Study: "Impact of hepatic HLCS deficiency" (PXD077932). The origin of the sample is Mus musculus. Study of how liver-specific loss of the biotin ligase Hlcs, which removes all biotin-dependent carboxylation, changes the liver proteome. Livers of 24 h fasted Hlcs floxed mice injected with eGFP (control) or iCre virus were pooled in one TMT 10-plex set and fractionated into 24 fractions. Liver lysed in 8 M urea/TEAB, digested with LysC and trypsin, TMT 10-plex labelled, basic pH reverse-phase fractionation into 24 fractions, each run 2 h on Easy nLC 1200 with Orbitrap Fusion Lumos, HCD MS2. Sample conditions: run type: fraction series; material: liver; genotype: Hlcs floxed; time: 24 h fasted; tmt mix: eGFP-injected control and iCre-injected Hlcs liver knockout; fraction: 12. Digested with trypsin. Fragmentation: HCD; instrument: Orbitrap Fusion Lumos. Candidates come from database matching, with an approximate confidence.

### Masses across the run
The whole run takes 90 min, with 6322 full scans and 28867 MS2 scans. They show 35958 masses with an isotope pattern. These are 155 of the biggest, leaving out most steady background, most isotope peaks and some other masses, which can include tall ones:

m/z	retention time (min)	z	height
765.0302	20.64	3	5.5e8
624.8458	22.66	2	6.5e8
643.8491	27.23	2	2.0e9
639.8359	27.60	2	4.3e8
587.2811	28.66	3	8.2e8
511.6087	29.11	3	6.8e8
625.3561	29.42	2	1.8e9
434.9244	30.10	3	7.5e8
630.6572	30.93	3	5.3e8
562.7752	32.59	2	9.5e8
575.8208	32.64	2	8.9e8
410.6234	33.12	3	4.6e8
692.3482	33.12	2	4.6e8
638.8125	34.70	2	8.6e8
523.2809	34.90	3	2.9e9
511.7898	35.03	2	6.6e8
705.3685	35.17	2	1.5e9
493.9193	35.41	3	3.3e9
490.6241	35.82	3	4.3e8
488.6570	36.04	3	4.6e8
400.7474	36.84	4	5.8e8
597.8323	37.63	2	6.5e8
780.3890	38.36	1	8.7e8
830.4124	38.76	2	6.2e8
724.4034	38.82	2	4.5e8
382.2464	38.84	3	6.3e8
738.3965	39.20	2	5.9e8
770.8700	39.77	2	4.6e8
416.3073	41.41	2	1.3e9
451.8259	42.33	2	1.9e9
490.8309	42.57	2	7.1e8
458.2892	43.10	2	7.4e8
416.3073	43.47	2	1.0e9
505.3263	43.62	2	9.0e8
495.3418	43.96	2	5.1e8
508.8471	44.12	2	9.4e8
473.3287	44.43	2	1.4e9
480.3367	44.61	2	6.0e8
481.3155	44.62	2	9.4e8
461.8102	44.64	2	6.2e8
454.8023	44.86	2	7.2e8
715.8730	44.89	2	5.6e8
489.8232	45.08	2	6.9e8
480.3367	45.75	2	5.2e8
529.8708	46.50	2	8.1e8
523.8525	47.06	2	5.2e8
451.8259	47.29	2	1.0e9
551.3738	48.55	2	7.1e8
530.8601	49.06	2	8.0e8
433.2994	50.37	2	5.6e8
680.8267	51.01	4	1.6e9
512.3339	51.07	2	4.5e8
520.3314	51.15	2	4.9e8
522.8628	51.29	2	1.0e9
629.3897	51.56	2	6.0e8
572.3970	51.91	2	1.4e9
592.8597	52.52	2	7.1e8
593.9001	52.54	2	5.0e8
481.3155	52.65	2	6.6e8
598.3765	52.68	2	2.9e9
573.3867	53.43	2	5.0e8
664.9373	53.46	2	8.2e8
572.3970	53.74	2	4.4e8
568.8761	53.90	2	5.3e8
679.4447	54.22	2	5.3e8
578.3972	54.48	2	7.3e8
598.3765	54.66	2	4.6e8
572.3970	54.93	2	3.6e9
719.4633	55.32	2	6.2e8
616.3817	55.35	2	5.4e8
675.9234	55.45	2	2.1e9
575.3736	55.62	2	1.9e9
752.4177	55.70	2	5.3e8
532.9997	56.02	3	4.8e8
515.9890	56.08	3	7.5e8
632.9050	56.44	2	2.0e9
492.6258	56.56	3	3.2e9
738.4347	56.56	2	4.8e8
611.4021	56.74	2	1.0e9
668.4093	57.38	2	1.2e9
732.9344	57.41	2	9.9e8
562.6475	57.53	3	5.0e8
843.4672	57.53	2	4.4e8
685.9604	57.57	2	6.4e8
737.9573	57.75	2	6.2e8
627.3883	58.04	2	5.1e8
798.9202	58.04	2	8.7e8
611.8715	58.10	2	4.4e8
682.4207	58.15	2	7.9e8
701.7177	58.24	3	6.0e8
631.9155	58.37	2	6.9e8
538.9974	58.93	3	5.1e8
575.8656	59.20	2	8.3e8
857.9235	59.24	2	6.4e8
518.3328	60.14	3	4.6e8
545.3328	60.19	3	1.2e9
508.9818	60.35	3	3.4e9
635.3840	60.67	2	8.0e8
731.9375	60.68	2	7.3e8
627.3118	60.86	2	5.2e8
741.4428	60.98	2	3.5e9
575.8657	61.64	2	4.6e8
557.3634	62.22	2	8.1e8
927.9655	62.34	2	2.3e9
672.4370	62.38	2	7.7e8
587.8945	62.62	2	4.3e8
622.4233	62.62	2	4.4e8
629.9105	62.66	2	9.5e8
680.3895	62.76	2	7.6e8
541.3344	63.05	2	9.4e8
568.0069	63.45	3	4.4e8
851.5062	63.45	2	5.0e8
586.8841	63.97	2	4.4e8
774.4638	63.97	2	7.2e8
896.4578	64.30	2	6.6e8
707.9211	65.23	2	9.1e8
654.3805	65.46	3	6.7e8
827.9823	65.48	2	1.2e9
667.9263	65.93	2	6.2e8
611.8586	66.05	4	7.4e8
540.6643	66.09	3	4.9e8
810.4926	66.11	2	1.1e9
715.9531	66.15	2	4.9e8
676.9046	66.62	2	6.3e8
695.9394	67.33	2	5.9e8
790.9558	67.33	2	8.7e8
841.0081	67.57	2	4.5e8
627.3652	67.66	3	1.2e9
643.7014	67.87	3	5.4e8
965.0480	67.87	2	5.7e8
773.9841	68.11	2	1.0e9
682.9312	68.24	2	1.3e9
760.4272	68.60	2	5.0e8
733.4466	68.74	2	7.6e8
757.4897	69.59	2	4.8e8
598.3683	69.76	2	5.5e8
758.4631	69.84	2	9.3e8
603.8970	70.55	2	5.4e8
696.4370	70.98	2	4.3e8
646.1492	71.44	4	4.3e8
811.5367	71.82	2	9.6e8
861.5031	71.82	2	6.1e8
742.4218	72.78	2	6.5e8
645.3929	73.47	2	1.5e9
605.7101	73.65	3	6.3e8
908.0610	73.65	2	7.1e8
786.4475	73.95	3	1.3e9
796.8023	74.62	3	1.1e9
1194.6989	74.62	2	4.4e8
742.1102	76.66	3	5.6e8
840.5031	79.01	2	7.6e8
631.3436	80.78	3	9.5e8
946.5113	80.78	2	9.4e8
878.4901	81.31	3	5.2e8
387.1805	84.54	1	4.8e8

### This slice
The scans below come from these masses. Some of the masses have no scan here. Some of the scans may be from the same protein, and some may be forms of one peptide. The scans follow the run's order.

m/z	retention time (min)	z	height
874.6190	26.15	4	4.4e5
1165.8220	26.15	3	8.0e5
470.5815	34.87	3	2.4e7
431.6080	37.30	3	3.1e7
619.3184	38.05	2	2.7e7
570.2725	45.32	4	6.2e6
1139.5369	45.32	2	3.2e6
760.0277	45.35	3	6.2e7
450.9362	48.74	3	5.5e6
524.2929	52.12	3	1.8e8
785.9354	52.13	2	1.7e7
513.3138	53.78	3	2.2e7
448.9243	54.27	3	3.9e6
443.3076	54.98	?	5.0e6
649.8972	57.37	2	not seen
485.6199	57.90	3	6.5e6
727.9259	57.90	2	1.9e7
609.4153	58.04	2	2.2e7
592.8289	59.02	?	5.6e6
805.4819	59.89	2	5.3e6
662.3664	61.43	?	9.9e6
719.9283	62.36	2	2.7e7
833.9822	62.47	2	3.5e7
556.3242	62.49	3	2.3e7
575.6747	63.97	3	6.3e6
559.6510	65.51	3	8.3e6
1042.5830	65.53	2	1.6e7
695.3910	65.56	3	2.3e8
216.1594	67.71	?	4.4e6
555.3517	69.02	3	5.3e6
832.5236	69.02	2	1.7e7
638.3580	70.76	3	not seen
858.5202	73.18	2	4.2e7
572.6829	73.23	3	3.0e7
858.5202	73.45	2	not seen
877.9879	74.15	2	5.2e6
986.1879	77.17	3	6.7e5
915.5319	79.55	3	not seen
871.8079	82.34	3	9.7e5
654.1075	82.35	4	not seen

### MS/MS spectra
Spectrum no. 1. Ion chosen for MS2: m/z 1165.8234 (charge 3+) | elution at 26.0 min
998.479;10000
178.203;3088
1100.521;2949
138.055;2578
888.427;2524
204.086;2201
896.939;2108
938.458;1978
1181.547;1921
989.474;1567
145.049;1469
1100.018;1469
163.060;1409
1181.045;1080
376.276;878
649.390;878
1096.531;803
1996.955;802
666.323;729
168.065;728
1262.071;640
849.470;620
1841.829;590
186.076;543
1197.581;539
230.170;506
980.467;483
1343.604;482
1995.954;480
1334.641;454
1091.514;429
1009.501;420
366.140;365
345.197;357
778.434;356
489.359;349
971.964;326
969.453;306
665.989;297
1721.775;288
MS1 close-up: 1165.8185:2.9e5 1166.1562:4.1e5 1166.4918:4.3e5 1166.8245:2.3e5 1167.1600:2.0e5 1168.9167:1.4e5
Potential peptides: {"(tmt)-DN(HexNAc2Hex8)HTSC(cam)AEC(cam)LK(tmt)": "fairly confident, 90%"}
From: Integrin beta-2 (Itgb2, P11835)
Labelled peaks: {"y1 +K(tmt)": 376.28, "y2 +L": 489.36, "y3 +C(cam)": 649.39, "y4 +E": 778.43, "y5 +A": 849.47, "y6 +C(cam)": 1009.50, "y7 +S": 1096.53, "y8 +T": 1197.58, "y9 +H": 1334.64, "b1 +(tmt)-D": 345.20, "HexNAc fragment": 138.06, "HexNAc-2H2O": 168.07, "HexNAc-H2O": 186.08, "HexNAc": 204.09, "HexHexNAc": 366.14, "Y1+++": 665.99, "Y0++": 896.94, "Y1++": 998.48, "Y2++": 1100.02, "Y3++": 1181.05, "Y4++": 1262.07, "Y1": 1995.95, "intact tag": 230.17, "Y2++ isotope": 1100.52, "Y3++ isotope": 1181.55, "Y1 isotope": 1996.96}

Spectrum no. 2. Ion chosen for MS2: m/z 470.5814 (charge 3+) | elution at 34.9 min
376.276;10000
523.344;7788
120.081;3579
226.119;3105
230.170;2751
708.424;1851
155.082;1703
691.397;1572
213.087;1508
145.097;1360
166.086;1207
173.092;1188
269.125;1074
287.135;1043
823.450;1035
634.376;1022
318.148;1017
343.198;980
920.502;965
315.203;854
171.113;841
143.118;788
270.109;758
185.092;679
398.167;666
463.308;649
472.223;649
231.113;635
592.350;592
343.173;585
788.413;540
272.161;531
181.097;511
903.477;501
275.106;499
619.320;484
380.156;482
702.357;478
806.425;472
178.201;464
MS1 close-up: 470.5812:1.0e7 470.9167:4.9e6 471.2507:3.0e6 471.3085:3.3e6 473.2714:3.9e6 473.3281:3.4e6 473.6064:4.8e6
Potential peptides: {"ATAVM(ox)PDGQFK(tmt)": "confident, 99%"}
From: Peroxiredoxin-1 (Prdx1, P35700)
Labelled peaks: {"y1 +K(tmt)": 376.28, "y2 +F": 523.34, "y4 +GQ": 708.42, "y5 +D": 823.45, "y6 +P": 920.50, "y9++ +AVM(ox)": 619.32, "b2 +AT": 173.09, "b4 +AV": 343.20, "y3-NH3": 634.38, "y4-NH3": 691.40, "y5-NH3": 806.43, "y6-NH3": 903.48, "b2-H2O": 155.08, "b3-H2O": 226.12, "b5-H2O": 472.22, "a2": 145.10, "a4": 315.20, "internal-AV-CO": 143.12, "internal-AV": 171.11, "internal-PD-CO": 185.09, "internal-PD": 213.09, "internal-PDG": 270.11, "internal-TAV": 272.16, "internal-AVM(ox)": 318.15, "internal-PDGQ": 398.17, "Imm-F": 120.08, "intact tag": 230.17}

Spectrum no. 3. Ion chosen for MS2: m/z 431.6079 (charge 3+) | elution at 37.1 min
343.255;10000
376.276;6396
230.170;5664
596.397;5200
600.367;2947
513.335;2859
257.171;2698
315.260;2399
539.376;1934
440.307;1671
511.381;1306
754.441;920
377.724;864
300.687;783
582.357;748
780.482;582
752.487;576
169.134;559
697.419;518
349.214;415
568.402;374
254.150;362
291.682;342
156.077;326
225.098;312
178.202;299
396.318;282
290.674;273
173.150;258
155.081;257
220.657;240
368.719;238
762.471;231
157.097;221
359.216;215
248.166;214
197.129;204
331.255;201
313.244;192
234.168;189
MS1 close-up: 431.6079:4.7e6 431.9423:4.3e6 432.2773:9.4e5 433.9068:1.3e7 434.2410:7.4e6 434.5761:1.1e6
Potential peptides: {"(tmt)-LPVGPSHK(tmt)": "confident, 99%"}
From: NADH dehydrogenase [ubiquinone] 1 alpha subcomplex subunit 7 (Ndufa7, Q9Z1P6)
Labelled peaks: {"y1 +K(tmt)": 376.28, "y2 +H": 513.34, "y2++": 257.17, "y3 +S": 600.37, "y3++": 300.69, "y4 +P": 697.42, "y4++": 349.21, "y5 +G": 754.44, "y5++": 377.72, "b1 +(tmt)-L": 343.26, "b2 +P": 440.31, "b3 +V": 539.38, "b4 +G": 596.40, "b6 +PS": 780.48, "y3-H2O": 582.36, "y3-H2O++": 291.68, "y5-H2O++": 368.72, "b6-H2O": 762.47, "a1": 315.26, "a3": 511.38, "a4": 568.40, "a6": 752.49, "internal-GP": 155.08, "internal-VG": 157.10, "internal-PV-CO": 169.13, "internal-PV": 197.13, "internal-SH": 225.10, "internal-PVG": 254.15, "intact tag": 230.17}

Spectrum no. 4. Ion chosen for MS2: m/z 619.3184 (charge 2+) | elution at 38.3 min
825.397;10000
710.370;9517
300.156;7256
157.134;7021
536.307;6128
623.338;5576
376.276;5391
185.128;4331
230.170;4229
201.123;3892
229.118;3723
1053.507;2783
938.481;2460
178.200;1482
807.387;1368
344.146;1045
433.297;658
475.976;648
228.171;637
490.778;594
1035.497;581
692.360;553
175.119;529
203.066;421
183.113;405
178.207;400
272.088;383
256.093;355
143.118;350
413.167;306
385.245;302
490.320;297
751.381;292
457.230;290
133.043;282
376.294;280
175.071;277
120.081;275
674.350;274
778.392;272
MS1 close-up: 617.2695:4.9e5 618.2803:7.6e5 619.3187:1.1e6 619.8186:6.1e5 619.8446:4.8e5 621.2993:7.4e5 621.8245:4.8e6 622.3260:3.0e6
Potential peptides: {"ALDLDSSC(cam)K(tmt)": "confident, 99%"}
From: Stress-induced-phosphoprotein 1 (Stip1, Q60864)
Labelled peaks: {"y1 +K(tmt)": 376.28, "y2 +C(cam)": 536.31, "y3 +S": 623.34, "y4 +S": 710.37, "y5 +D": 825.40, "y6 +L": 938.48, "y7 +D": 1053.51, "b2 +AL": 185.13, "b3 +D": 300.16, "y4-H2O": 692.36, "y5-H2O": 807.39, "y7-H2O": 1035.50, "a2": 157.13, "internal-SS": 175.07, "internal-LD-CO": 201.12, "internal-DS": 203.07, "internal-LD": 229.12, "internal-DLD": 344.15, "internal-LDLD": 457.23, "Imm-C(cam)": 133.04, "intact tag": 230.17}

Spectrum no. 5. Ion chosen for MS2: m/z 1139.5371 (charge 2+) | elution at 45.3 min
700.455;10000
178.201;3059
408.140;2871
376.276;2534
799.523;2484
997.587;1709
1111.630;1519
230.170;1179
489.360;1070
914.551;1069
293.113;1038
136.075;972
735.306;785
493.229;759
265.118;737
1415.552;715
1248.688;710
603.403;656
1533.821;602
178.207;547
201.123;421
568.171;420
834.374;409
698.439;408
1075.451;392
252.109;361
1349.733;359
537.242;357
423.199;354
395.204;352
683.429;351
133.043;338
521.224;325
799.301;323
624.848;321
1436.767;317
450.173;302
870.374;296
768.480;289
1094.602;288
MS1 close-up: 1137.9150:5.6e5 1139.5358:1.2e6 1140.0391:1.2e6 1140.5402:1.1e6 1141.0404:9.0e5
Potential peptides: {"YEDIC(cam)PSTHNM(ox)DVPNIK(tmt)": "fairly confident, 95%"}
From: Eukaryotic translation initiation factor 5A-1 (Eif5a, P63242) (or a close relative)
Labelled peaks: {"y1 +K(tmt)": 376.28, "y2 +I": 489.36, "y3 +N": 603.40, "y4 +P": 700.46, "y5 +V": 799.52, "y6 +D": 914.55, "b2 +YE": 293.11, "b3 +D": 408.14, "b4 +I": 521.22, "y4-NH3": 683.43, "y7-CH4SO": 997.59, "y8-CH4SO": 1111.63, "y9-CH4SO": 1248.69, "y10-CH4SO": 1349.73, "y11-CH4SO": 1436.77, "y12-CH4SO": 1533.82, "b12-CH4SO": 1415.55, "a2": 265.12, "a4": 493.23, "internal-HN": 252.11, "internal-PSTH": 423.20, "internal-PSTHN": 537.24, "Imm-C(cam)": 133.04, "Imm-Y": 136.08, "intact tag": 230.17}

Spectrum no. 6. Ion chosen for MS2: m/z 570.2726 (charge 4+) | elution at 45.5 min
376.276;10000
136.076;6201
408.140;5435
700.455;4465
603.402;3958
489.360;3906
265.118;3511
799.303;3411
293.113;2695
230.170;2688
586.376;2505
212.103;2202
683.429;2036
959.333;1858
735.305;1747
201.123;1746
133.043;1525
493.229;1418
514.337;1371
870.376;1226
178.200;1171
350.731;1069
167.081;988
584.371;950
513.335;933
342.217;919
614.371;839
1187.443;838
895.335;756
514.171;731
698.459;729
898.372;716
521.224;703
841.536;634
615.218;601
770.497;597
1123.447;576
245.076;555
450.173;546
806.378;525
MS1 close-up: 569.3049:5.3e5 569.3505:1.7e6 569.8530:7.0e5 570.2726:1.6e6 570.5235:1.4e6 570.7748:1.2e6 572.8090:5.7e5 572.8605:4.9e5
The same neutral mass as scan 5, in a different charge state and at about the same time. The peaks in common include that scan's b2, b3, b4, y1, y2, y3 and y4.
Potential peptides: {"YEDIC(cam)PSTHNM(ox)DVPNIK(tmt)": "fairly confident, 85%"}
From: Eukaryotic translation initiation factor 5A-1 (Eif5a, P63242) (or a close relative)
Labelled peaks: {"y1 +K(tmt)": 376.28, "y2 +I": 489.36, "y3 +N": 603.40, "y4 +P": 700.46, "y4++": 350.73, "b2 +YE": 293.11, "b3 +D": 408.14, "b4 +I": 521.22, "y3-NH3": 586.38, "y4-NH3": 683.43, "y4-NH3++": 342.22, "a2": 265.12, "a4": 493.23, "internal-PN": 212.10, "internal-ED": 245.08, "internal-HNM(ox)D": 514.17, "Imm-C(cam)": 133.04, "Imm-Y": 136.08, "intact tag": 230.17}

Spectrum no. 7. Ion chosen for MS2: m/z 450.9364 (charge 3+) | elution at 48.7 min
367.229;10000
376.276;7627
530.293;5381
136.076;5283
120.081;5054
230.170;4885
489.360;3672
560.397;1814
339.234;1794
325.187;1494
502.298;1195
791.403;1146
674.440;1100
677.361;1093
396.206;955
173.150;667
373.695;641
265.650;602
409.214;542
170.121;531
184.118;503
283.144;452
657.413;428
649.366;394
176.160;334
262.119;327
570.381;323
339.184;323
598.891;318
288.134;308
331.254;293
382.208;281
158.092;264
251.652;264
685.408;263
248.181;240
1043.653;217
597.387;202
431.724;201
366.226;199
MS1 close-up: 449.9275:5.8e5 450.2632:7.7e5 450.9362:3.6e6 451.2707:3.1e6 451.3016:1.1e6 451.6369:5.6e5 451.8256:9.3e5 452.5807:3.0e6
Potential peptides: {"(tmt)-HYFNALK(tmt)": "confident, 99%"}
From: Sulfotransferase 2A8 (Sult2a8, Q8BGL3)
Labelled peaks: {"y1 +K(tmt)": 376.28, "y2 +L": 489.36, "y3 +A": 560.40, "y4 +N": 674.44, "b1 +(tmt)-H": 367.23, "b1++": 184.12, "b2 +Y": 530.29, "b2++": 265.65, "b3 +F": 677.36, "b3++": 339.18, "b4 +N": 791.40, "b4++": 396.21, "b5++ +A": 431.72, "y4-NH3": 657.41, "a1": 339.23, "a2": 502.30, "a3": 649.37, "internal-FN": 262.12, "Imm-F": 120.08, "Imm-Y": 136.08, "intact tag": 230.17}

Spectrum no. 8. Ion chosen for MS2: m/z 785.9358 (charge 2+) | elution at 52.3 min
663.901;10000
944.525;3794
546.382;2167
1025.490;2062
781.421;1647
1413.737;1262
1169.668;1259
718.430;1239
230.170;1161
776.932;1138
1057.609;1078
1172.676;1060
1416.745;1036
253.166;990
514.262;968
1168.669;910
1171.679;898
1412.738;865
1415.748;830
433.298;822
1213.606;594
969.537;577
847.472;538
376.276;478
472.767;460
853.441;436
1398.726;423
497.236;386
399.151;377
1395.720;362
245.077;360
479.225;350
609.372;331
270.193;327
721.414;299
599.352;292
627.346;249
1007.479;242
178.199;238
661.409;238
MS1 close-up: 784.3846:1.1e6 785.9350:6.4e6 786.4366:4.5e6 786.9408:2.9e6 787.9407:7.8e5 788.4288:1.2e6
Potential peptides: {"EDLRLPEGDLGK(tmt)": "confident, 99%"}
From: Eukaryotic translation initiation factor 5A-1 (Eif5a, P63242)
Labelled peaks: {"y1 +K(tmt)": 376.28, "y2 +G": 433.30, "y3 +L": 546.38, "y4 +D": 661.41, "y5 +G": 718.43, "y6 +E": 847.47, "y7 +P": 944.53, "y7++": 472.77, "y8 +L": 1057.61, "y10++ +LR": 663.90, "y11++ +D": 721.41, "b2 +ED": 245.08, "b4 +LR": 514.26, "b5 +L": 627.35, "b7 +PE": 853.44, "b9 +GD": 1025.49, "b4-NH3": 497.24, "b9-H2O": 1007.48, "a5": 599.35, "precursor-H2O++": 776.93, "internal-LR": 270.19, "internal-PEGD": 399.15, "intact tag": 230.17}

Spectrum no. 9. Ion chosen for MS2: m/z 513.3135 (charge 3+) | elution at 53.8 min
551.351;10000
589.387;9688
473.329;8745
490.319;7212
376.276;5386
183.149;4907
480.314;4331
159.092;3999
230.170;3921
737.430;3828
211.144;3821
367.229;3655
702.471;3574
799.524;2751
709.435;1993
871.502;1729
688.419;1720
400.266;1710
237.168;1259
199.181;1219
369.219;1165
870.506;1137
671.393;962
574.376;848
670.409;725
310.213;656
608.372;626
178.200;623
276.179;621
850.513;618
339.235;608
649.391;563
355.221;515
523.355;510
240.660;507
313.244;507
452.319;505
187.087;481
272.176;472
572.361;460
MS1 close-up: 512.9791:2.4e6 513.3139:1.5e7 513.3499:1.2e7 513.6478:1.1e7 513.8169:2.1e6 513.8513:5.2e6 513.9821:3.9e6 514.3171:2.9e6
Potential peptides: {"(tmt)-HLAWINTPK(tmt)": "confident, 99%"}
From: Peroxiredoxin-1 (Prdx1, P35700)
Labelled peaks: {"y1 +K(tmt)": 376.28, "y2 +P": 473.33, "y2++": 237.17, "y3 +T": 574.38, "y4 +N": 688.42, "b1 +(tmt)-H": 367.23, "b2 +L": 480.31, "b2++": 240.66, "b3 +A": 551.35, "b3++": 276.18, "b4 +W": 737.43, "b4++": 369.22, "b5 +I": 850.51, "y4-H2O": 670.41, "y4-NH3": 671.39, "a1": 339.24, "a2": 452.32, "a3": 523.36, "a4": 709.44, "Imm-W": 159.09, "intact tag": 230.17}

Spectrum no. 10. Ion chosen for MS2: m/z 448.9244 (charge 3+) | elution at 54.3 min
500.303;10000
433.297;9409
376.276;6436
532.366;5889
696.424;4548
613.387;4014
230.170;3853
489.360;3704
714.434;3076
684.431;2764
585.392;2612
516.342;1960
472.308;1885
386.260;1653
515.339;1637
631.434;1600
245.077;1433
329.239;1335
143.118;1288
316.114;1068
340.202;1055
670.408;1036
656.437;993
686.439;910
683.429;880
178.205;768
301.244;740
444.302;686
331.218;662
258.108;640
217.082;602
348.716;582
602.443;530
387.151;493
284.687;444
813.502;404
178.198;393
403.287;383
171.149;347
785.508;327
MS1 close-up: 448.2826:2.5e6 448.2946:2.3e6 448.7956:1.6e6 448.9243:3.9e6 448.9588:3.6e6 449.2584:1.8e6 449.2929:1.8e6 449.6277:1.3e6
Potential peptides: {"AVDEAADALLK(tmt)": "leaning, 65%"}
From: MICOS complex subunit Mic60 (Immt, Q8CAQ8), if the peptide is right
Labelled peaks: {"y1 +K(tmt)": 376.28, "y2 +L": 489.36, "y3 +L": 602.44, "a2": 143.12, "intact tag": 230.17}

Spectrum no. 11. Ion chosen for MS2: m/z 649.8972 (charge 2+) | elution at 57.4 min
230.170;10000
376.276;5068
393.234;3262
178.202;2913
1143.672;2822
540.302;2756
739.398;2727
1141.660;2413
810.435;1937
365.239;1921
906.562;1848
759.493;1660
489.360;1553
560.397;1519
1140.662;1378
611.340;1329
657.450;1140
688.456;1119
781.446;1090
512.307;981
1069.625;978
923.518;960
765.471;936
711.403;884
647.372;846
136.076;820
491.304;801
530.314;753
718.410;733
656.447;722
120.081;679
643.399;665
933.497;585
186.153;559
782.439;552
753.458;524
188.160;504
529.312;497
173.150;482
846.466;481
Potential peptides: {"(tmt)-YFAQALK(tmt)": "fairly confident, 90%"}
From: ER membrane protein complex subunit 2 (Emc2, Q9CRD2)
Labelled peaks: {"y1 +K(tmt)": 376.28, "y2 +L": 489.36, "y3 +A": 560.40, "y4 +Q": 688.46, "y5 +A": 759.49, "y6 +F": 906.56, "b1 +(tmt)-Y": 393.23, "b2 +F": 540.30, "b3 +A": 611.34, "b4 +Q": 739.40, "b5 +A": 810.44, "b6 +L": 923.52, "a1": 365.24, "a2": 512.31, "a4": 711.40, "a5": 782.44, "Imm-F": 120.08, "Imm-Y": 136.08, "intact tag": 230.17}

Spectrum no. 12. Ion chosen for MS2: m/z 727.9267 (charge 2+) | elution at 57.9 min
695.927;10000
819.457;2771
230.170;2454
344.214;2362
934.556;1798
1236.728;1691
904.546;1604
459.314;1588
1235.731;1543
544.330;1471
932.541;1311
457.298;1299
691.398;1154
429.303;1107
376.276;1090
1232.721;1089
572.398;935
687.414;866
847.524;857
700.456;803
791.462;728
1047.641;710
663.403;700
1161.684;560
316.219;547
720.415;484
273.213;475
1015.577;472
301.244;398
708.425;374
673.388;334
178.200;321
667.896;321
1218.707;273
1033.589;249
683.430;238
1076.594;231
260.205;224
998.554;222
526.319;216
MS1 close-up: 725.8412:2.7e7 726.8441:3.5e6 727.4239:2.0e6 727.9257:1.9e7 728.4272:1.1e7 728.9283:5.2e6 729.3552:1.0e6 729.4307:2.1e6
Potential peptides: {"(tmt)-NISFQIM(ox)K(tmt)": "confident, 99%"}
From: Sulfotransferase 2A8 (Sult2a8, Q8BGL3)
Labelled peaks: {"y1 +K(tmt)": 376.28, "y6": 998.55, "b1 +(tmt)-N": 344.21, "b2 +I": 457.30, "b3 +S": 544.33, "b4 +F": 691.40, "b5 +Q": 819.46, "b6 +I": 932.54, "y2-CH4SO": 459.31, "y3-CH4SO": 572.40, "y4-CH4SO": 700.46, "y5-CH4SO": 847.52, "y6-CH4SO": 934.56, "y7-CH4SO": 1047.64, "b3-H2O": 526.32, "b4-H2O": 673.39, "b7-CH4SO": 1015.58, "a1": 316.22, "a2": 429.30, "a4": 663.40, "a5": 791.46, "a6": 904.55, "precursor-CH4SO++": 695.93, "intact tag": 230.17}

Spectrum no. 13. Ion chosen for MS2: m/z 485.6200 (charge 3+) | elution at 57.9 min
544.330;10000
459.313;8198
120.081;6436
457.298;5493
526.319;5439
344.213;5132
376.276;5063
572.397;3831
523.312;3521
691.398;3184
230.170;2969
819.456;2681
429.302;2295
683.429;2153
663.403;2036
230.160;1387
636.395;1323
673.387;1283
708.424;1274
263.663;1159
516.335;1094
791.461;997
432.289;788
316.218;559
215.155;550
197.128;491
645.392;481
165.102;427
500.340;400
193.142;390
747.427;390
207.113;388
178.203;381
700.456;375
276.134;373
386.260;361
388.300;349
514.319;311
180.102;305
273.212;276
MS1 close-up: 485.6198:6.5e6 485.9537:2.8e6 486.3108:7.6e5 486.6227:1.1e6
The same neutral mass as scan 12, in a different charge state and at about the same time. Shared peaks include scan 12's b1, b2, b3, b4, b5 and y1.
Potential peptides: {"(tmt)-NISFQIM(ox)K(tmt)": "confident, 99%"}
From: Sulfotransferase 2A8 (Sult2a8, Q8BGL3)
Labelled peaks: {"y1 +K(tmt)": 376.28, "y2 +M(ox)": 523.31, "y3 +I": 636.40, "b1 +(tmt)-N": 344.21, "b2 +I": 457.30, "b3 +S": 544.33, "b4 +F": 691.40, "b5 +Q": 819.46, "y2-CH4SO": 459.31, "y3-CH4SO": 572.40, "y4-CH4SO": 700.46, "y4-NH3": 747.43, "b3-H2O": 526.32, "b4-H2O": 673.39, "a1": 316.22, "a2": 429.30, "a3": 516.34, "a4": 663.40, "a5": 791.46, "internal-FQ": 276.13, "Imm-F": 120.08, "intact tag": 230.17}

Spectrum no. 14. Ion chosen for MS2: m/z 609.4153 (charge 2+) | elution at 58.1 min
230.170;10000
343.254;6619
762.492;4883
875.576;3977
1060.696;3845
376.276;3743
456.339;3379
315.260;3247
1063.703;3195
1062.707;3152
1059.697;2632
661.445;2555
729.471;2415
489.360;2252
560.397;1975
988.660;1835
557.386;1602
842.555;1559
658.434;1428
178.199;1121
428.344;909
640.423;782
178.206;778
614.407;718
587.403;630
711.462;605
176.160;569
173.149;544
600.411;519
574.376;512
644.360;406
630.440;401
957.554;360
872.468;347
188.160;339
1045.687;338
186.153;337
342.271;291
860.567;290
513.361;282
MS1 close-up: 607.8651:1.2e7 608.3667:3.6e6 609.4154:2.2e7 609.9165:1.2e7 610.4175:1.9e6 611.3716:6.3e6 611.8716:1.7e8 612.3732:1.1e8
Potential peptides: {"(tmt)-LITTALK(tmt)": "confident, 98%"}
From: Dehydrogenase/reductase SDR family member 4 (Dhrs4, Q99LB2) (or a close relative)
Labelled peaks: {"y1 +K(tmt)": 376.28, "y2 +L": 489.36, "y3 +A": 560.40, "y4 +T": 661.45, "y5 +T": 762.49, "y6 +I": 875.58, "b1 +(tmt)-L": 343.25, "b2 +I": 456.34, "b3 +T": 557.39, "b4 +T": 658.43, "b5 +A": 729.47, "b6 +L": 842.56, "b4-H2O": 640.42, "b5-H2O": 711.46, "a1": 315.26, "a2": 428.34, "a4": 630.44, "precursor-H2O++": 600.41, "intact tag": 230.17}

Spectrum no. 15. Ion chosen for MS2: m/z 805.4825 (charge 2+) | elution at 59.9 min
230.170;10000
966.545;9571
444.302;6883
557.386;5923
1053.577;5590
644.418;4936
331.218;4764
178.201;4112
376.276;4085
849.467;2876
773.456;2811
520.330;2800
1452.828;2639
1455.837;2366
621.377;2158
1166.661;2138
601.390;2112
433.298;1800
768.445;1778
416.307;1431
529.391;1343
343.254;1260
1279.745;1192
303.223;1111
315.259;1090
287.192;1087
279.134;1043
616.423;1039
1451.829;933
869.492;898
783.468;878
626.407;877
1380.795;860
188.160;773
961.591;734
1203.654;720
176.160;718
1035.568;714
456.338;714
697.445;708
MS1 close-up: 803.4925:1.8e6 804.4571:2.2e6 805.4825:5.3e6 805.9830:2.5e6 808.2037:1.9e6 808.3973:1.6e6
Potential peptides: {"(tmt)-TLLSPTFTSGK(tmt)": "confident, 99%"}
From: Cytochrome P450 3A25 (Cyp3a25, O09158)
Labelled peaks: {"y1 +K(tmt)": 376.28, "y2 +G": 433.30, "y3 +S": 520.33, "y4 +T": 621.38, "y5 +F": 768.45, "y6 +T": 869.49, "y7 +P": 966.55, "y8 +S": 1053.58, "y9 +L": 1166.66, "y10 +L": 1279.75, "b1 +(tmt)-T": 331.22, "b2 +L": 444.30, "b3 +L": 557.39, "b4 +S": 644.42, "y8-H2O": 1035.57, "b4-H2O": 626.41, "a1": 303.22, "a2": 416.31, "a3": 529.39, "a4": 616.42, "intact tag": 230.17}

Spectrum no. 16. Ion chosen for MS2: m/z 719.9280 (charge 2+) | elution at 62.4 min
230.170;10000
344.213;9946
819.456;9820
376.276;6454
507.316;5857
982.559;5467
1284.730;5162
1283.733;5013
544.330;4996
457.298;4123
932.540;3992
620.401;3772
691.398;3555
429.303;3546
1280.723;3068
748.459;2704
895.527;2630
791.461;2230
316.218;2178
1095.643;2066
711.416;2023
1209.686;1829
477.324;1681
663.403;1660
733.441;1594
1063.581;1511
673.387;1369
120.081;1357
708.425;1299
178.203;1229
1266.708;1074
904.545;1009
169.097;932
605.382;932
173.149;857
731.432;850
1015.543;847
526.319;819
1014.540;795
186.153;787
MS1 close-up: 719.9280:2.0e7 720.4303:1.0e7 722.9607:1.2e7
Relative to scan 13, the neutral mass is about 16.00 Da lighter. The peaks in common include that scan's b1, b2, b3, b4, b5 and y1. Moved by the same mass: that scan's y2 to 507.32, y3 to 620.40.
Potential peptides: {"(tmt)-NISFQIMK(tmt)": "confident, 99%"}
From: Sulfotransferase 2A8 (Sult2a8, Q8BGL3)
Labelled peaks: {"y1 +K(tmt)": 376.28, "y2 +M": 507.32, "y3 +I": 620.40, "y4 +Q": 748.46, "y5 +F": 895.53, "y6 +S": 982.56, "y7 +I": 1095.64, "b1 +(tmt)-N": 344.21, "b2 +I": 457.30, "b3 +S": 544.33, "b4 +F": 691.40, "b5 +Q": 819.46, "b6 +I": 932.54, "b7 +M": 1063.58, "y4-NH3": 731.43, "b3-H2O": 526.32, "b4-H2O": 673.39, "a1": 316.22, "a2": 429.30, "a4": 663.40, "a5": 791.46, "a6": 904.55, "precursor-NH3++": 711.42, "Imm-F": 120.08, "intact tag": 230.17}

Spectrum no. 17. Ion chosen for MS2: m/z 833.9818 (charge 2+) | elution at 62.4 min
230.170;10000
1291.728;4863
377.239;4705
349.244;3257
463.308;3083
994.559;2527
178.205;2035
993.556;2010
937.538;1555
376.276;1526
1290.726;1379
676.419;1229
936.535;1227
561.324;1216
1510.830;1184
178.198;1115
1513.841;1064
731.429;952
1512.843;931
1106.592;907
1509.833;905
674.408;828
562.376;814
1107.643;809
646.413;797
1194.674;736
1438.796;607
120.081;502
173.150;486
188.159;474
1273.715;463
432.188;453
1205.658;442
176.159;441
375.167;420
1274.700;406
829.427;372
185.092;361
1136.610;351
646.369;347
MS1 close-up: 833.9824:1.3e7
Potential peptides: {"(tmt)-FPSLGPYNVSK(tmt)": "confident, 99%"}
From: Dehydrogenase/reductase SDR family member 4 (Dhrs4, Q99LB2)
Labelled peaks: {"y1 +K(tmt)": 376.28, "y2 +S": 463.31, "y3 +V": 562.38, "y4 +N": 676.42, "y6 +PY": 936.54, "y7 +G": 993.56, "y10 +PSL": 1290.73, "b1 +(tmt)-F": 377.24, "b3 +PS": 561.32, "b4 +L": 674.41, "b5 +G": 731.43, "a1": 349.24, "a4": 646.41, "internal-PS": 185.09, "internal-PYN": 375.17, "internal-GPYN": 432.19, "Imm-F": 120.08, "intact tag": 230.17}

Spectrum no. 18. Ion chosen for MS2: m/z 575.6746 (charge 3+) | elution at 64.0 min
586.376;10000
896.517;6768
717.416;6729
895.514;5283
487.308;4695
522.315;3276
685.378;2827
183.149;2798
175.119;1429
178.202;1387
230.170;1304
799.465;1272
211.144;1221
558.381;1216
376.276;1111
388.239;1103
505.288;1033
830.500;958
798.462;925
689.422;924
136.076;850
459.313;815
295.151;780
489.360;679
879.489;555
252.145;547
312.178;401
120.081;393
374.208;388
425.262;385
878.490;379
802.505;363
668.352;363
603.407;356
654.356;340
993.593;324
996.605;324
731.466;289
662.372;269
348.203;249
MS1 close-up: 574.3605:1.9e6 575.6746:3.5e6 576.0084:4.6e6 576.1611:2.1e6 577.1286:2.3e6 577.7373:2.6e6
Potential peptides: {"(tmt)-GTVVMIPIYPLHR": "confident, 99%"}
From: Cytochrome P450 3A25 (Cyp3a25, O09158)
Labelled peaks: {"y1 +R": 175.12, "y2 +H": 312.18, "y3 +L": 425.26, "y4 +P": 522.32, "y5 +Y": 685.38, "y6 +I": 798.46, "y7 +P": 895.51, "b2 +(tmt)-GT": 388.24, "b3 +V": 487.31, "b4 +V": 586.38, "b5 +M": 717.42, "b6 +I": 830.50, "y2-NH3": 295.15, "y4-NH3": 505.29, "y5-NH3": 668.35, "y7-NH3": 878.49, "a3": 459.31, "a4": 558.38, "a5": 689.42, "a6": 802.51, "internal-IP-CO": 183.15, "internal-IP": 211.14, "internal-PLH": 348.20, "internal-PIY": 374.21, "Imm-Y": 136.08, "intact tag": 230.17}

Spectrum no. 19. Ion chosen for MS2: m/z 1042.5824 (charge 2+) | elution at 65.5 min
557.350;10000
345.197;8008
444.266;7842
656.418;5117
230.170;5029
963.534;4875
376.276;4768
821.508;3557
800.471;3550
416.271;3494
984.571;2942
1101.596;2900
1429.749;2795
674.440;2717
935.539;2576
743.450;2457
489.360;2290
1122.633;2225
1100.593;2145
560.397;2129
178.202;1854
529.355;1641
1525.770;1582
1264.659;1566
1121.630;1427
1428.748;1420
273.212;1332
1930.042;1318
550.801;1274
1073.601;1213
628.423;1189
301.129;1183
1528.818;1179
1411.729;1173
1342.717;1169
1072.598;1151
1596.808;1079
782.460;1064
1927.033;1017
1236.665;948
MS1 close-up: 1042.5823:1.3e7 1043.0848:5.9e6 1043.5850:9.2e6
Relative to scan 7, this peptide measures about 733.36 Da heavier. The peaks in common include that scan's y1, y2, y3 and y4. Moved by the same mass, divided by the ion's charge: that scan's b1 to 1100.59 (b8 here), b1++ to 550.80 (b8++ here).
Potential peptides: {"(tmt)-DVLVSGYHYFNALK(tmt)": "confident, 99%"}
From: Sulfotransferase 2A8 (Sult2a8, Q8BGL3)
Labelled peaks: {"y1 +K(tmt)": 376.28, "y2 +L": 489.36, "y3 +A": 560.40, "y4 +N": 674.44, "y5 +F": 821.51, "y6 +Y": 984.57, "y7 +H": 1121.63, "y10 +SGY": 1428.75, "b1 +(tmt)-D": 345.20, "b2 +V": 444.27, "b3 +L": 557.35, "b4 +V": 656.42, "b5 +S": 743.45, "b6 +G": 800.47, "b7 +Y": 963.53, "b8 +H": 1100.59, "b8++": 550.80, "y10-NH3": 1411.73, "b6-H2O": 782.46, "a2": 416.27, "a3": 529.36, "a4": 628.42, "a7": 935.54, "a8": 1072.60, "internal-YH": 301.13, "intact tag": 230.17, "a8 isotope": 1073.60, "b8 isotope": 1101.60}

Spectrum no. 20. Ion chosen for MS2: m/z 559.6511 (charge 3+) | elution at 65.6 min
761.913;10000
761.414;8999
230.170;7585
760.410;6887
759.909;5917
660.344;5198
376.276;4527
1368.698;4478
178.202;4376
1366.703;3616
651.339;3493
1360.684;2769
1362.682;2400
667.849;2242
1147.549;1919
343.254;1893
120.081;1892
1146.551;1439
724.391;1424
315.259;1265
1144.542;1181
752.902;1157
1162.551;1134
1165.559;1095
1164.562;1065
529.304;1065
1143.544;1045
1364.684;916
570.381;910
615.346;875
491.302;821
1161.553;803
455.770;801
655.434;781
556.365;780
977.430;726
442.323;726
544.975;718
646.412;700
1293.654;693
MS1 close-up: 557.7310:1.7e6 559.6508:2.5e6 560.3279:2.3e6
Potential peptides: {"(tmt)-LVQAFQFTDK(tmt) with a sodium ion in place of a proton (+21.982 Da) (unlocalised)": "tentative, 55%"}
From: Peroxiredoxin-1 (Prdx1, P35700), if the peptide is right
Labelled peaks: {"y1 +K(tmt)": 376.28, "y9++": 667.85, "b1 +(tmt)-L": 343.25, "b2 +V": 442.32, "b3 +Q": 570.38, "a1": 315.26, "Imm-F": 120.08, "intact tag": 230.17}

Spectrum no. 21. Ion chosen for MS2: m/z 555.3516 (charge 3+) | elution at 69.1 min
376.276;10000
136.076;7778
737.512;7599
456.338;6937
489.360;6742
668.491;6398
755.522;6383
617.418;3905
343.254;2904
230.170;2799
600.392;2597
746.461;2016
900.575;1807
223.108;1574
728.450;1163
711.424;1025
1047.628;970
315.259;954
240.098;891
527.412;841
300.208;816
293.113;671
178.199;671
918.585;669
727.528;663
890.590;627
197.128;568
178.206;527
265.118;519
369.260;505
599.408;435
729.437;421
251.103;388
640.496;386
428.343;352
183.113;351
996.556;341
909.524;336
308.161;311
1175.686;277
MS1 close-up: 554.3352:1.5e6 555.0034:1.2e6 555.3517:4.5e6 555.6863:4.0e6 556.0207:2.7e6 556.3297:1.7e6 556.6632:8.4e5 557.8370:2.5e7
Potential peptides: {"(tmt)-ILVLSYEQLK(tmt)": "confident, 99%"}
From: Sulfotransferase 2A8 (Sult2a8, Q8BGL3)
Labelled peaks: {"y1 +K(tmt)": 376.28, "y2 +L": 489.36, "y3 +Q": 617.42, "y4 +E": 746.46, "y5 +Y": 909.52, "y6 +S": 996.56, "b1 +(tmt)-I": 343.25, "b2 +L": 456.34, "b4 +VL": 668.49, "b5 +S": 755.52, "b6 +Y": 918.59, "b7 +E": 1047.63, "b8 +Q": 1175.69, "y3-H2O": 599.41, "y3-NH3": 600.39, "y4-H2O": 728.45, "y4-NH3": 729.44, "b5-H2O": 737.51, "b6-H2O": 900.58, "a1": 315.26, "a2": 428.34, "a3": 527.41, "a4": 640.50, "a5": 727.53, "a6": 890.59, "internal-SY-CO": 223.11, "internal-SY": 251.10, "internal-YE-CO": 265.12, "internal-YE": 293.11, "Imm-Y": 136.08, "intact tag": 230.17}

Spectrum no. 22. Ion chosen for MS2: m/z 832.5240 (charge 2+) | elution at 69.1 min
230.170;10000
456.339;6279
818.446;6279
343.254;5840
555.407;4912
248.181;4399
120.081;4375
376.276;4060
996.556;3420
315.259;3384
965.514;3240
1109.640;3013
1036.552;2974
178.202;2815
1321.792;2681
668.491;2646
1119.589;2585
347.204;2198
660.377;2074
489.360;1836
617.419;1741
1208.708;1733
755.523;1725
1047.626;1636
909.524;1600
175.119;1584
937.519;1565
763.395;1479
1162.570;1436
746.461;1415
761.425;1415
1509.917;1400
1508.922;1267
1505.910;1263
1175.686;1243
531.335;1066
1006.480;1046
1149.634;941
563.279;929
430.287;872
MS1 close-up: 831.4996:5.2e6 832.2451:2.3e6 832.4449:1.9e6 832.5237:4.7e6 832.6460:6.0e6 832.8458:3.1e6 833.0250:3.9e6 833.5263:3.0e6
Same neutral mass as scan 21, at another charge and at about the same time. The peaks in common include that scan's b7, b8, y1, y2, y3, y4, y5 and y6.
Potential peptides: {"(tmt)-ILVLSYEQLK(tmt)": "confident, 99%"}
From: Sulfotransferase 2A8 (Sult2a8, Q8BGL3)
Labelled peaks: {"y1 +K(tmt)": 376.28, "y2 +L": 489.36, "y3 +Q": 617.42, "y4 +E": 746.46, "y5 +Y": 909.52, "y6 +S": 996.56, "y7 +L": 1109.64, "y8 +V": 1208.71, "y9 +L": 1321.79, "b1 +(tmt)-I": 343.25, "b2 +L": 456.34, "b3 +V": 555.41, "b4 +L": 668.49, "b5 +S": 755.52, "b7 +YE": 1047.63, "b8 +Q": 1175.69, "a1": 315.26, "intact tag": 230.17}

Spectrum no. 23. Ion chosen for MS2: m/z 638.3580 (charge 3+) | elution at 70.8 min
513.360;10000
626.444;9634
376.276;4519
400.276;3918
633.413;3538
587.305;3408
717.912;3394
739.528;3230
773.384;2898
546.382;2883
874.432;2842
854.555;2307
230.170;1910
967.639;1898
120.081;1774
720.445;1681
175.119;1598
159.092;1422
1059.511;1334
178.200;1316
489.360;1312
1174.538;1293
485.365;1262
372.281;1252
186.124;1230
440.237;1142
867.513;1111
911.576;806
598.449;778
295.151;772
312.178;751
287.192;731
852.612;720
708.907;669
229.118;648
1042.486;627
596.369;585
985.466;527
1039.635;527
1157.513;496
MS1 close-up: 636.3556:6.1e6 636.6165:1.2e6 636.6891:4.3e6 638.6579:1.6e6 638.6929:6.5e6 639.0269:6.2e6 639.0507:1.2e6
Potential peptides: {"(tmt)-GLLLLDGQTWFQHR": "confident, 99%"}
From: Cytochrome P450 4A12B (Cyp4a12b, A2A974)
Labelled peaks: {"y1 +R": 175.12, "y2 +H": 312.18, "y3 +Q": 440.24, "y4 +F": 587.31, "y5 +W": 773.38, "y6 +T": 874.43, "y8 +GQ": 1059.51, "y9 +D": 1174.54, "b1 +(tmt)-G": 287.19, "b2 +L": 400.28, "b3 +L": 513.36, "b4 +L": 626.44, "b5 +L": 739.53, "b6 +D": 854.56, "b7 +G": 911.58, "b8 +Q": 1039.64, "y2-NH3": 295.15, "y7-NH3": 985.47, "y8-NH3": 1042.49, "y9-NH3": 1157.51, "a2": 372.28, "a3": 485.37, "a4": 598.45, "internal-LD": 229.12, "Imm-F": 120.08, "Imm-W": 159.09, "intact tag": 230.17}

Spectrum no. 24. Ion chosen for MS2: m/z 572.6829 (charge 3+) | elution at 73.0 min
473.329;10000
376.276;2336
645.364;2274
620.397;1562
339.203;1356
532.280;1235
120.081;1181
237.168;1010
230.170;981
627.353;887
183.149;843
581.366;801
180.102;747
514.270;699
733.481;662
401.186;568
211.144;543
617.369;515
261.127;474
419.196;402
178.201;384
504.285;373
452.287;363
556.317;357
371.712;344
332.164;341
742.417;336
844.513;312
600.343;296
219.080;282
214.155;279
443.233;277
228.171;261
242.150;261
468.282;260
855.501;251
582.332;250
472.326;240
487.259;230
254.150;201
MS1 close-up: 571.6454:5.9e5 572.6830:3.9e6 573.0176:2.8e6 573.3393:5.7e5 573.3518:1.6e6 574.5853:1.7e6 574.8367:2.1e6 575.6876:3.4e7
Potential peptides: {"LM(ox)ASLLPIQLFPK(tmt)": "confident, 99%"}
From: Sulfotransferase 2A8 (Sult2a8, Q8BGL3)
Labelled peaks: {"y1 +K(tmt)": 376.28, "y2 +P": 473.33, "y2++": 237.17, "y3 +F": 620.40, "y4 +L": 733.48, "b2 +LM(ox)": 261.13, "b3 +A": 332.16, "b4 +S": 419.20, "b5 +L": 532.28, "b6 +L": 645.36, "b7 +P": 742.42, "b8 +I": 855.50, "y5-NH3": 844.51, "b4-H2O": 401.19, "b5-CH4SO": 468.28, "b5-H2O": 514.27, "b6-CH4SO": 581.37, "b6-H2O": 627.35, "a5": 504.29, "a6": 617.37, "internal-LP-CO": 183.15, "internal-LP": 211.14, "internal-IQ-CO": 214.16, "internal-M(ox)A": 219.08, "internal-IQ": 242.15, "internal-PIQ": 339.20, "internal-LPIQ": 452.29, "Imm-F": 120.08, "intact tag": 230.17}

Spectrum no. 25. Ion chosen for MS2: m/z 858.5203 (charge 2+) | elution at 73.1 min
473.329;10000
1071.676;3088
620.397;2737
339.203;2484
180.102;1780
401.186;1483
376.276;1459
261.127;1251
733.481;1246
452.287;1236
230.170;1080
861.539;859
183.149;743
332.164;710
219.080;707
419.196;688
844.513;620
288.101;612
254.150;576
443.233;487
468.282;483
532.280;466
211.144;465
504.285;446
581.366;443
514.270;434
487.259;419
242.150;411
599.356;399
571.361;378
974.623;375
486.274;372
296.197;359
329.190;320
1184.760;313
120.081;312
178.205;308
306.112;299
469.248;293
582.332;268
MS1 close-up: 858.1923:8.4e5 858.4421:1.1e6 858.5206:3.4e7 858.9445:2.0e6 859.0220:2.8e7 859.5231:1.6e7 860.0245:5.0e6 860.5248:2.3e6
Same neutral mass as scan 24, in a different charge state and at about the same time. Recurring here: scan 24's b2, b3, b4, b5, y1, y2, y3 and y4.
Potential peptides: {"LM(ox)ASLLPIQLFPK(tmt)": "confident, 99%"}
From: Sulfotransferase 2A8 (Sult2a8, Q8BGL3)
Labelled peaks: {"y1 +K(tmt)": 376.28, "y2 +P": 473.33, "y3 +F": 620.40, "y4 +L": 733.48, "y5 +Q": 861.54, "y6 +I": 974.62, "y7 +P": 1071.68, "y8 +L": 1184.76, "b2 +LM(ox)": 261.13, "b3 +A": 332.16, "b4 +S": 419.20, "b5 +L": 532.28, "y5-NH3": 844.51, "b4-H2O": 401.19, "b5-CH4SO": 468.28, "b5-H2O": 514.27, "b6-CH4SO": 581.37, "a5": 504.29, "internal-LP-CO": 183.15, "internal-LP": 211.14, "internal-M(ox)A": 219.08, "internal-IQ": 242.15, "internal-M(ox)AS-H2O": 288.10, "internal-M(ox)AS": 306.11, "internal-PIQ": 339.20, "internal-LPIQ": 452.29, "internal-QLFP": 486.27, "internal-PIQLF": 599.36, "Imm-F": 120.08, "intact tag": 230.17}

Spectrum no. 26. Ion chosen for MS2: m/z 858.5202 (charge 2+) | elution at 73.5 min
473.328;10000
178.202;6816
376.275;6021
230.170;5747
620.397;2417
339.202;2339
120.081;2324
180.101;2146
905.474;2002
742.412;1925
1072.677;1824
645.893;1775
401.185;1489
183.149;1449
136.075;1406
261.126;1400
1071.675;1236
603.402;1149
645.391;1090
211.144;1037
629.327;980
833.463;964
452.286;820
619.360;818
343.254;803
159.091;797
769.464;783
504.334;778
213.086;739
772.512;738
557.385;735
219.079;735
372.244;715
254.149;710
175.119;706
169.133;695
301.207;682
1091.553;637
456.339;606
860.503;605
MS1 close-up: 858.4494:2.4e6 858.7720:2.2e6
The same precursor as scan 25 and at about the same time. Shared peaks include scan 25's b2, y1, y2, y3 and y7.
Potential peptides: {"LM(ox)ASLLPIQLFPK(tmt)": "confident, 99%"}
From: Sulfotransferase 2A8 (Sult2a8, Q8BGL3)
Labelled peaks: {"y1 +K(tmt)": 376.28, "y2 +P": 473.33, "y3 +F": 620.40, "y7": 1071.68, "b2 +LM(ox)": 261.13, "b7": 742.41, "b4-H2O": 401.19, "internal-PIQ": 339.20, "internal-LPIQ": 452.29, "Imm-F": 120.08, "intact tag": 230.17}

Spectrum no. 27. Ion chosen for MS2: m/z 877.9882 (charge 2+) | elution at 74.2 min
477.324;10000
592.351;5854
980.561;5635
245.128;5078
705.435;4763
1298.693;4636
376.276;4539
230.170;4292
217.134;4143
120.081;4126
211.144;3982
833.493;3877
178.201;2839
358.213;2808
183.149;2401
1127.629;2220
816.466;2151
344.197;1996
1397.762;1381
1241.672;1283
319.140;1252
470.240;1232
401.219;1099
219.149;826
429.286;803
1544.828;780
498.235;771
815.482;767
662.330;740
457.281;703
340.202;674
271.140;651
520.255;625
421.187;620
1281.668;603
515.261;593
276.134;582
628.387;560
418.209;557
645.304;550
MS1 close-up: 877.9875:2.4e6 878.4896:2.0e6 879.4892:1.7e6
Potential peptides: {"LPFVGNFFQIDTK(tmt)": "confident, 99%"}
From: Cytochrome P450 2J5 (Cyp2j5, O54749)
Labelled peaks: {"y1 +K(tmt)": 376.28, "y2 +T": 477.32, "y3 +D": 592.35, "y4 +I": 705.44, "y5 +Q": 833.49, "y6 +F": 980.56, "y7 +F": 1127.63, "y8 +N": 1241.67, "y9 +G": 1298.69, "y10 +V": 1397.76, "y11 +F": 1544.83, "b2 +LP": 211.14, "b3 +F": 358.21, "b4 +V": 457.28, "y5-H2O": 815.48, "y5-NH3": 816.47, "y9-NH3": 1281.67, "b3-H2O": 340.20, "a2": 183.15, "a4": 429.29, "internal-PF-CO": 217.13, "internal-PF": 245.13, "internal-VGN": 271.14, "internal-FQ": 276.13, "internal-GNF": 319.14, "internal-PFV": 344.20, "internal-PFVG": 401.22, "internal-FVGN": 418.21, "internal-PFVGN": 515.26, "internal-PFVGNF": 662.33, "Imm-F": 120.08, "intact tag": 230.17}

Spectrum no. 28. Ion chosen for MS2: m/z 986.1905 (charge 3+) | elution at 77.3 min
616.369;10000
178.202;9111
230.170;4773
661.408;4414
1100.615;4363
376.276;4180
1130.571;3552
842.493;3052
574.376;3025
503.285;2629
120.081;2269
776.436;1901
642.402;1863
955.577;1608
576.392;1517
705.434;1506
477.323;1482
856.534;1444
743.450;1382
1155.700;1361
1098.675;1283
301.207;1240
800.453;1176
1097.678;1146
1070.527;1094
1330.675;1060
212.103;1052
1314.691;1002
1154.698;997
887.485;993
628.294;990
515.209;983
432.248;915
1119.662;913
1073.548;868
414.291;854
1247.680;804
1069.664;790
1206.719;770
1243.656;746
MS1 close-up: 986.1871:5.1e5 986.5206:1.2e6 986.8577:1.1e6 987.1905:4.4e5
Potential peptides: {"(tmt)-AMALPSSGEGLAFFTFPNIDSPTK(tmt)": "confident, 99%"}
From: Heme oxygenase 1 (Hmox1, P14901)
Labelled peaks: {"y1 +K(tmt)": 376.28, "y2 +T": 477.32, "y3 +P": 574.38, "y4 +S": 661.41, "y5 +D": 776.44, "y8 +PNI": 1100.62, "y9 +F": 1247.68, "b1 +(tmt)-A": 301.21, "b2 +M": 432.25, "b3 +A": 503.29, "b4 +L": 616.37, "b6 +PS": 800.45, "b7 +S": 887.49, "b9 +GE": 1073.55, "b10 +G": 1130.57, "b11 +L": 1243.66, "b12 +A": 1314.69, "internal-PN": 212.10, "internal-PSSGEG": 515.21, "Imm-F": 120.08, "intact tag": 230.17}
Another precursor seems to contribute: (tmt)-ALLDTLQLGPDALTVHLIHEVTK(tmt) (3+), giving b2 414.29, y3 576.39, b4 642.40, y4 705.43, b5 743.45, y5 842.49, b6 856.53, y6 955.58, b8 1097.68, b9 1154.70

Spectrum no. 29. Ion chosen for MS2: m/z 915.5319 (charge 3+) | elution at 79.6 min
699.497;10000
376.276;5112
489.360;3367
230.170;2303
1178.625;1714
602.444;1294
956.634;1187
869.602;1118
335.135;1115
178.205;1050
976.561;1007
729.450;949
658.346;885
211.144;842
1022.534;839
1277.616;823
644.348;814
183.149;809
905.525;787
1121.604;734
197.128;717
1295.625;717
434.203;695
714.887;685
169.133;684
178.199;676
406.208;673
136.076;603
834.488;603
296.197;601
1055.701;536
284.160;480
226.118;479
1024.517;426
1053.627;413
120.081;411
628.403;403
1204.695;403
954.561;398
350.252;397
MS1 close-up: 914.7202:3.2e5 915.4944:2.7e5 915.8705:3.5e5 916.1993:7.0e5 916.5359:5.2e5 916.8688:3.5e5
Potential peptides: {"YGNVFSLELGQSPVVVVSGLPLIK(tmt)": "fairly confident, 90%"}
From: Cytochrome P450 2J5 (Cyp2j5, O54749)
Labelled peaks: {"y1 +K(tmt)": 376.28, "y2 +I": 489.36, "y3 +L": 602.44, "y4 +P": 699.50, "y4++": 350.25, "y6 +GL": 869.60, "y7 +S": 956.63, "y8 +V": 1055.70, "b3 +YGN": 335.14, "b4 +V": 434.20, "b12": 1295.63, "b12-H2O": 1277.62, "a4": 406.21, "internal-PV-CO": 169.13, "internal-LP-CO": 183.15, "internal-PV": 197.13, "internal-LP": 211.14, "internal-SPV": 284.16, "internal-PVV": 296.20, "Imm-F": 120.08, "Imm-Y": 136.08, "intact tag": 230.17}

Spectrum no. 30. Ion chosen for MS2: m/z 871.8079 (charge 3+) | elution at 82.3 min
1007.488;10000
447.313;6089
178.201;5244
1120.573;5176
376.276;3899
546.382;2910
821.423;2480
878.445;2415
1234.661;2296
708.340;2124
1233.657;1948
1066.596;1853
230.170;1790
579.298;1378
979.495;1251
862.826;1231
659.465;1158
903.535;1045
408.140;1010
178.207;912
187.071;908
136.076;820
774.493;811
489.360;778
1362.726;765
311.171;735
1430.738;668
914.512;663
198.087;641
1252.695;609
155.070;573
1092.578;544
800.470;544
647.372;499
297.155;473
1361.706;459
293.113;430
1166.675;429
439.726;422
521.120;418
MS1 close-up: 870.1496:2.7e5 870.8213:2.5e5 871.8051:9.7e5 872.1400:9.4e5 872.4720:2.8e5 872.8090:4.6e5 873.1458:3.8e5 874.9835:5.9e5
Potential peptides: {"(tmt)-SFDELGEIIQSVYEDLVAK(tmt)": "confident, 99%"}
From: ATP-citrate synthase (Acly, Q91V92)
Labelled peaks: {"y1 +K(tmt)": 376.28, "y2 +A": 447.31, "y3 +V": 546.38, "y4 +L": 659.47, "y5 +D": 774.49, "y6 +E": 903.54, "y7 +Y": 1066.60, "y9 +SV": 1252.70, "b3 +(tmt)-SFD": 579.30, "b4 +E": 708.34, "b5 +L": 821.42, "b6 +G": 878.45, "b7 +E": 1007.49, "b8 +I": 1120.57, "b9 +I": 1233.66, "b10 +Q": 1361.71, "b11-H2O": 1430.74, "a7": 979.50, "a8": 1092.58, "internal-GE": 187.07, "internal-YE": 293.11, "internal-YED": 408.14, "Imm-Y": 136.08, "intact tag": 230.17, "b9 isotope": 1234.66}

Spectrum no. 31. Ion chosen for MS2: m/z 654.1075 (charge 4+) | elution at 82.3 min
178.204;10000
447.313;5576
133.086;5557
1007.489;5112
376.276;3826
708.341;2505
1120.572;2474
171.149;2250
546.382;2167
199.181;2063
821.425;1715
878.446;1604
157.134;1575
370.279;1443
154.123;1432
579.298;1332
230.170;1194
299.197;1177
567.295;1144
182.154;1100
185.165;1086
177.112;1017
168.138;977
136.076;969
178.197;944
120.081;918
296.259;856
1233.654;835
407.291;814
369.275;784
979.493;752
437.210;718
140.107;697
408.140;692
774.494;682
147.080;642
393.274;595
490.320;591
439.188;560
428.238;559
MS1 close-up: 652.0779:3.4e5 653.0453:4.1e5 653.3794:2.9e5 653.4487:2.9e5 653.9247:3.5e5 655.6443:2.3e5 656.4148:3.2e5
Same neutral mass as scan 30, in a different charge state and at about the same time. The peaks in common include scan 30's b6, b7, b8, b9, y1, y2, y3 and y5.
Potential peptides: {"(tmt)-SFDELGEIIQSVYEDLVAK(tmt)": "confident, 99%"}
From: ATP-citrate synthase (Acly, Q91V92)
Labelled peaks: {"y1 +K(tmt)": 376.28, "y2 +A": 447.31, "y3 +V": 546.38, "y5 +DL": 774.49, "b3 +(tmt)-SFD": 579.30, "b4 +E": 708.34, "b5 +L": 821.43, "b6 +G": 878.45, "b7 +E": 1007.49, "b8 +I": 1120.57, "b9 +I": 1233.65, "a7": 979.49, "internal-YED": 408.14, "Imm-F": 120.08, "Imm-Y": 136.08, "intact tag": 230.17}

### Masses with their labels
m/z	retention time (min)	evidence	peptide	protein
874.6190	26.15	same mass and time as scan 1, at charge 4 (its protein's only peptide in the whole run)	(tmt)-DN(HexNAc2Hex8)HTSC(cam)AEC(cam)LK(tmt)	Itgb2 (rests on one peptide)
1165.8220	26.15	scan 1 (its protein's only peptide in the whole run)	(tmt)-DN(HexNAc2Hex8)HTSC(cam)AEC(cam)LK(tmt)	Itgb2 (rests on one peptide)
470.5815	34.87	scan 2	ATAVM(ox)PDGQFK(tmt)	Prdx1
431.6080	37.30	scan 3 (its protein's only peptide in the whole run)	(tmt)-LPVGPSHK(tmt)	Ndufa7 (rests on one peptide)
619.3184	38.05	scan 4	ALDLDSSC(cam)K(tmt)	Stip1
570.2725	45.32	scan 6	YEDIC(cam)PSTHNM(ox)DVPNIK(tmt)	Eif5a (or a close relative)
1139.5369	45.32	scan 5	YEDIC(cam)PSTHNM(ox)DVPNIK(tmt)	Eif5a (or a close relative)
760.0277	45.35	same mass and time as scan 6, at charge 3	YEDIC(cam)PSTHNM(ox)DVPNIK(tmt)	Eif5a (or a close relative)
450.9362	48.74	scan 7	(tmt)-HYFNALK(tmt)	Sult2a8
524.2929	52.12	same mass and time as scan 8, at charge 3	EDLRLPEGDLGK(tmt)	Eif5a
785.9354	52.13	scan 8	EDLRLPEGDLGK(tmt)	Eif5a
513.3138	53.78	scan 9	(tmt)-HLAWINTPK(tmt)	Prdx1
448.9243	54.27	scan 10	AVDEAADALLK(tmt) (uncertain)	Immt, if the peptide is right
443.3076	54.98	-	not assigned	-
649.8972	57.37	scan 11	(tmt)-YFAQALK(tmt)	Emc2
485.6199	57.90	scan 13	(tmt)-NISFQIM(ox)K(tmt)	Sult2a8
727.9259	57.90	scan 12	(tmt)-NISFQIM(ox)K(tmt)	Sult2a8
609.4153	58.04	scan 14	(tmt)-LITTALK(tmt)	Dhrs4 (or a close relative)
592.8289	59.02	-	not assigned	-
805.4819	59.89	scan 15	(tmt)-TLLSPTFTSGK(tmt)	Cyp3a25
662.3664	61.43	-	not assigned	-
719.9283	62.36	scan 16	(tmt)-NISFQIMK(tmt)	Sult2a8
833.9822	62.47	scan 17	(tmt)-FPSLGPYNVSK(tmt)	Dhrs4
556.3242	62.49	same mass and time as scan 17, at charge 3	(tmt)-FPSLGPYNVSK(tmt)	Dhrs4
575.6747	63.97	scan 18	(tmt)-GTVVMIPIYPLHR	Cyp3a25
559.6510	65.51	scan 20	(tmt)-LVQAFQFTDK(tmt) + a sodium ion in place of a proton (+21.982 Da) (site open) (uncertain)	Prdx1, if the peptide is right
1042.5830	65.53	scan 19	(tmt)-DVLVSGYHYFNALK(tmt)	Sult2a8
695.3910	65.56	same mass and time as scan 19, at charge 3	(tmt)-DVLVSGYHYFNALK(tmt)	Sult2a8
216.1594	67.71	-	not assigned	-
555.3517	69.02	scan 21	(tmt)-ILVLSYEQLK(tmt)	Sult2a8
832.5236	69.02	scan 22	(tmt)-ILVLSYEQLK(tmt)	Sult2a8
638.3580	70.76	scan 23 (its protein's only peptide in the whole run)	(tmt)-GLLLLDGQTWFQHR	Cyp4a12b (rests on one peptide)
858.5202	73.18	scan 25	LM(ox)ASLLPIQLFPK(tmt)	Sult2a8
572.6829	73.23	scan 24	LM(ox)ASLLPIQLFPK(tmt)	Sult2a8
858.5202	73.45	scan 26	LM(ox)ASLLPIQLFPK(tmt)	Sult2a8
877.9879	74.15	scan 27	LPFVGNFFQIDTK(tmt)	Cyp2j5
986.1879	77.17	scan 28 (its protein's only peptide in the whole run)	(tmt)-AMALPSSGEGLAFFTFPNIDSPTK(tmt)	Hmox1 (rests on one peptide)
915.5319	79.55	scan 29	YGNVFSLELGQSPVVVVSGLPLIK(tmt)	Cyp2j5
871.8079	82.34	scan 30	(tmt)-SFDELGEIIQSVYEDLVAK(tmt)	Acly
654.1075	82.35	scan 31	(tmt)-SFDELGEIIQSVYEDLVAK(tmt)	Acly

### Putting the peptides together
- Scans 2 and 9: 2 peptides of Peroxiredoxin-1 (Prdx1, P35700). These scans cover residues 17-27 and 84-92 of its 199 residues. Scan 20 may belong here too.
- Scans 5, 6 and 8: 2 peptides of Eukaryotic translation initiation factor 5A-1 (Eif5a, P63242). These scans cover residues 69-85 and 110-121 of its 154 residues. 1 of the peptides could also come from a close relative.
- Scans 7, 12, 13, 16, 19, 21, 22, 24, 25 and 26: 5 peptides of Sulfotransferase 2A8 (Sult2a8, Q8BGL3). These scans cover residues 95-107, 125-138, 179-188 and 217-224 of its 282 residues.
- Scans 14 and 17: 2 peptides of Dehydrogenase/reductase SDR family member 4 (Dhrs4, Q99LB2). These scans cover residues 100-106 and 177-187 of its 279 residues. 1 of the peptides could also come from a close relative.
- Scans 15 and 18: 2 peptides of Cytochrome P450 3A25 (Cyp3a25, O09158). These scans cover residues 131-141 and 391-403 of its 503 residues.
- Scans 27 and 29: 2 peptides of Cytochrome P450 2J5 (Cyp2j5, O54749). These scans cover residues 50-62 and 75-98 of its 501 residues.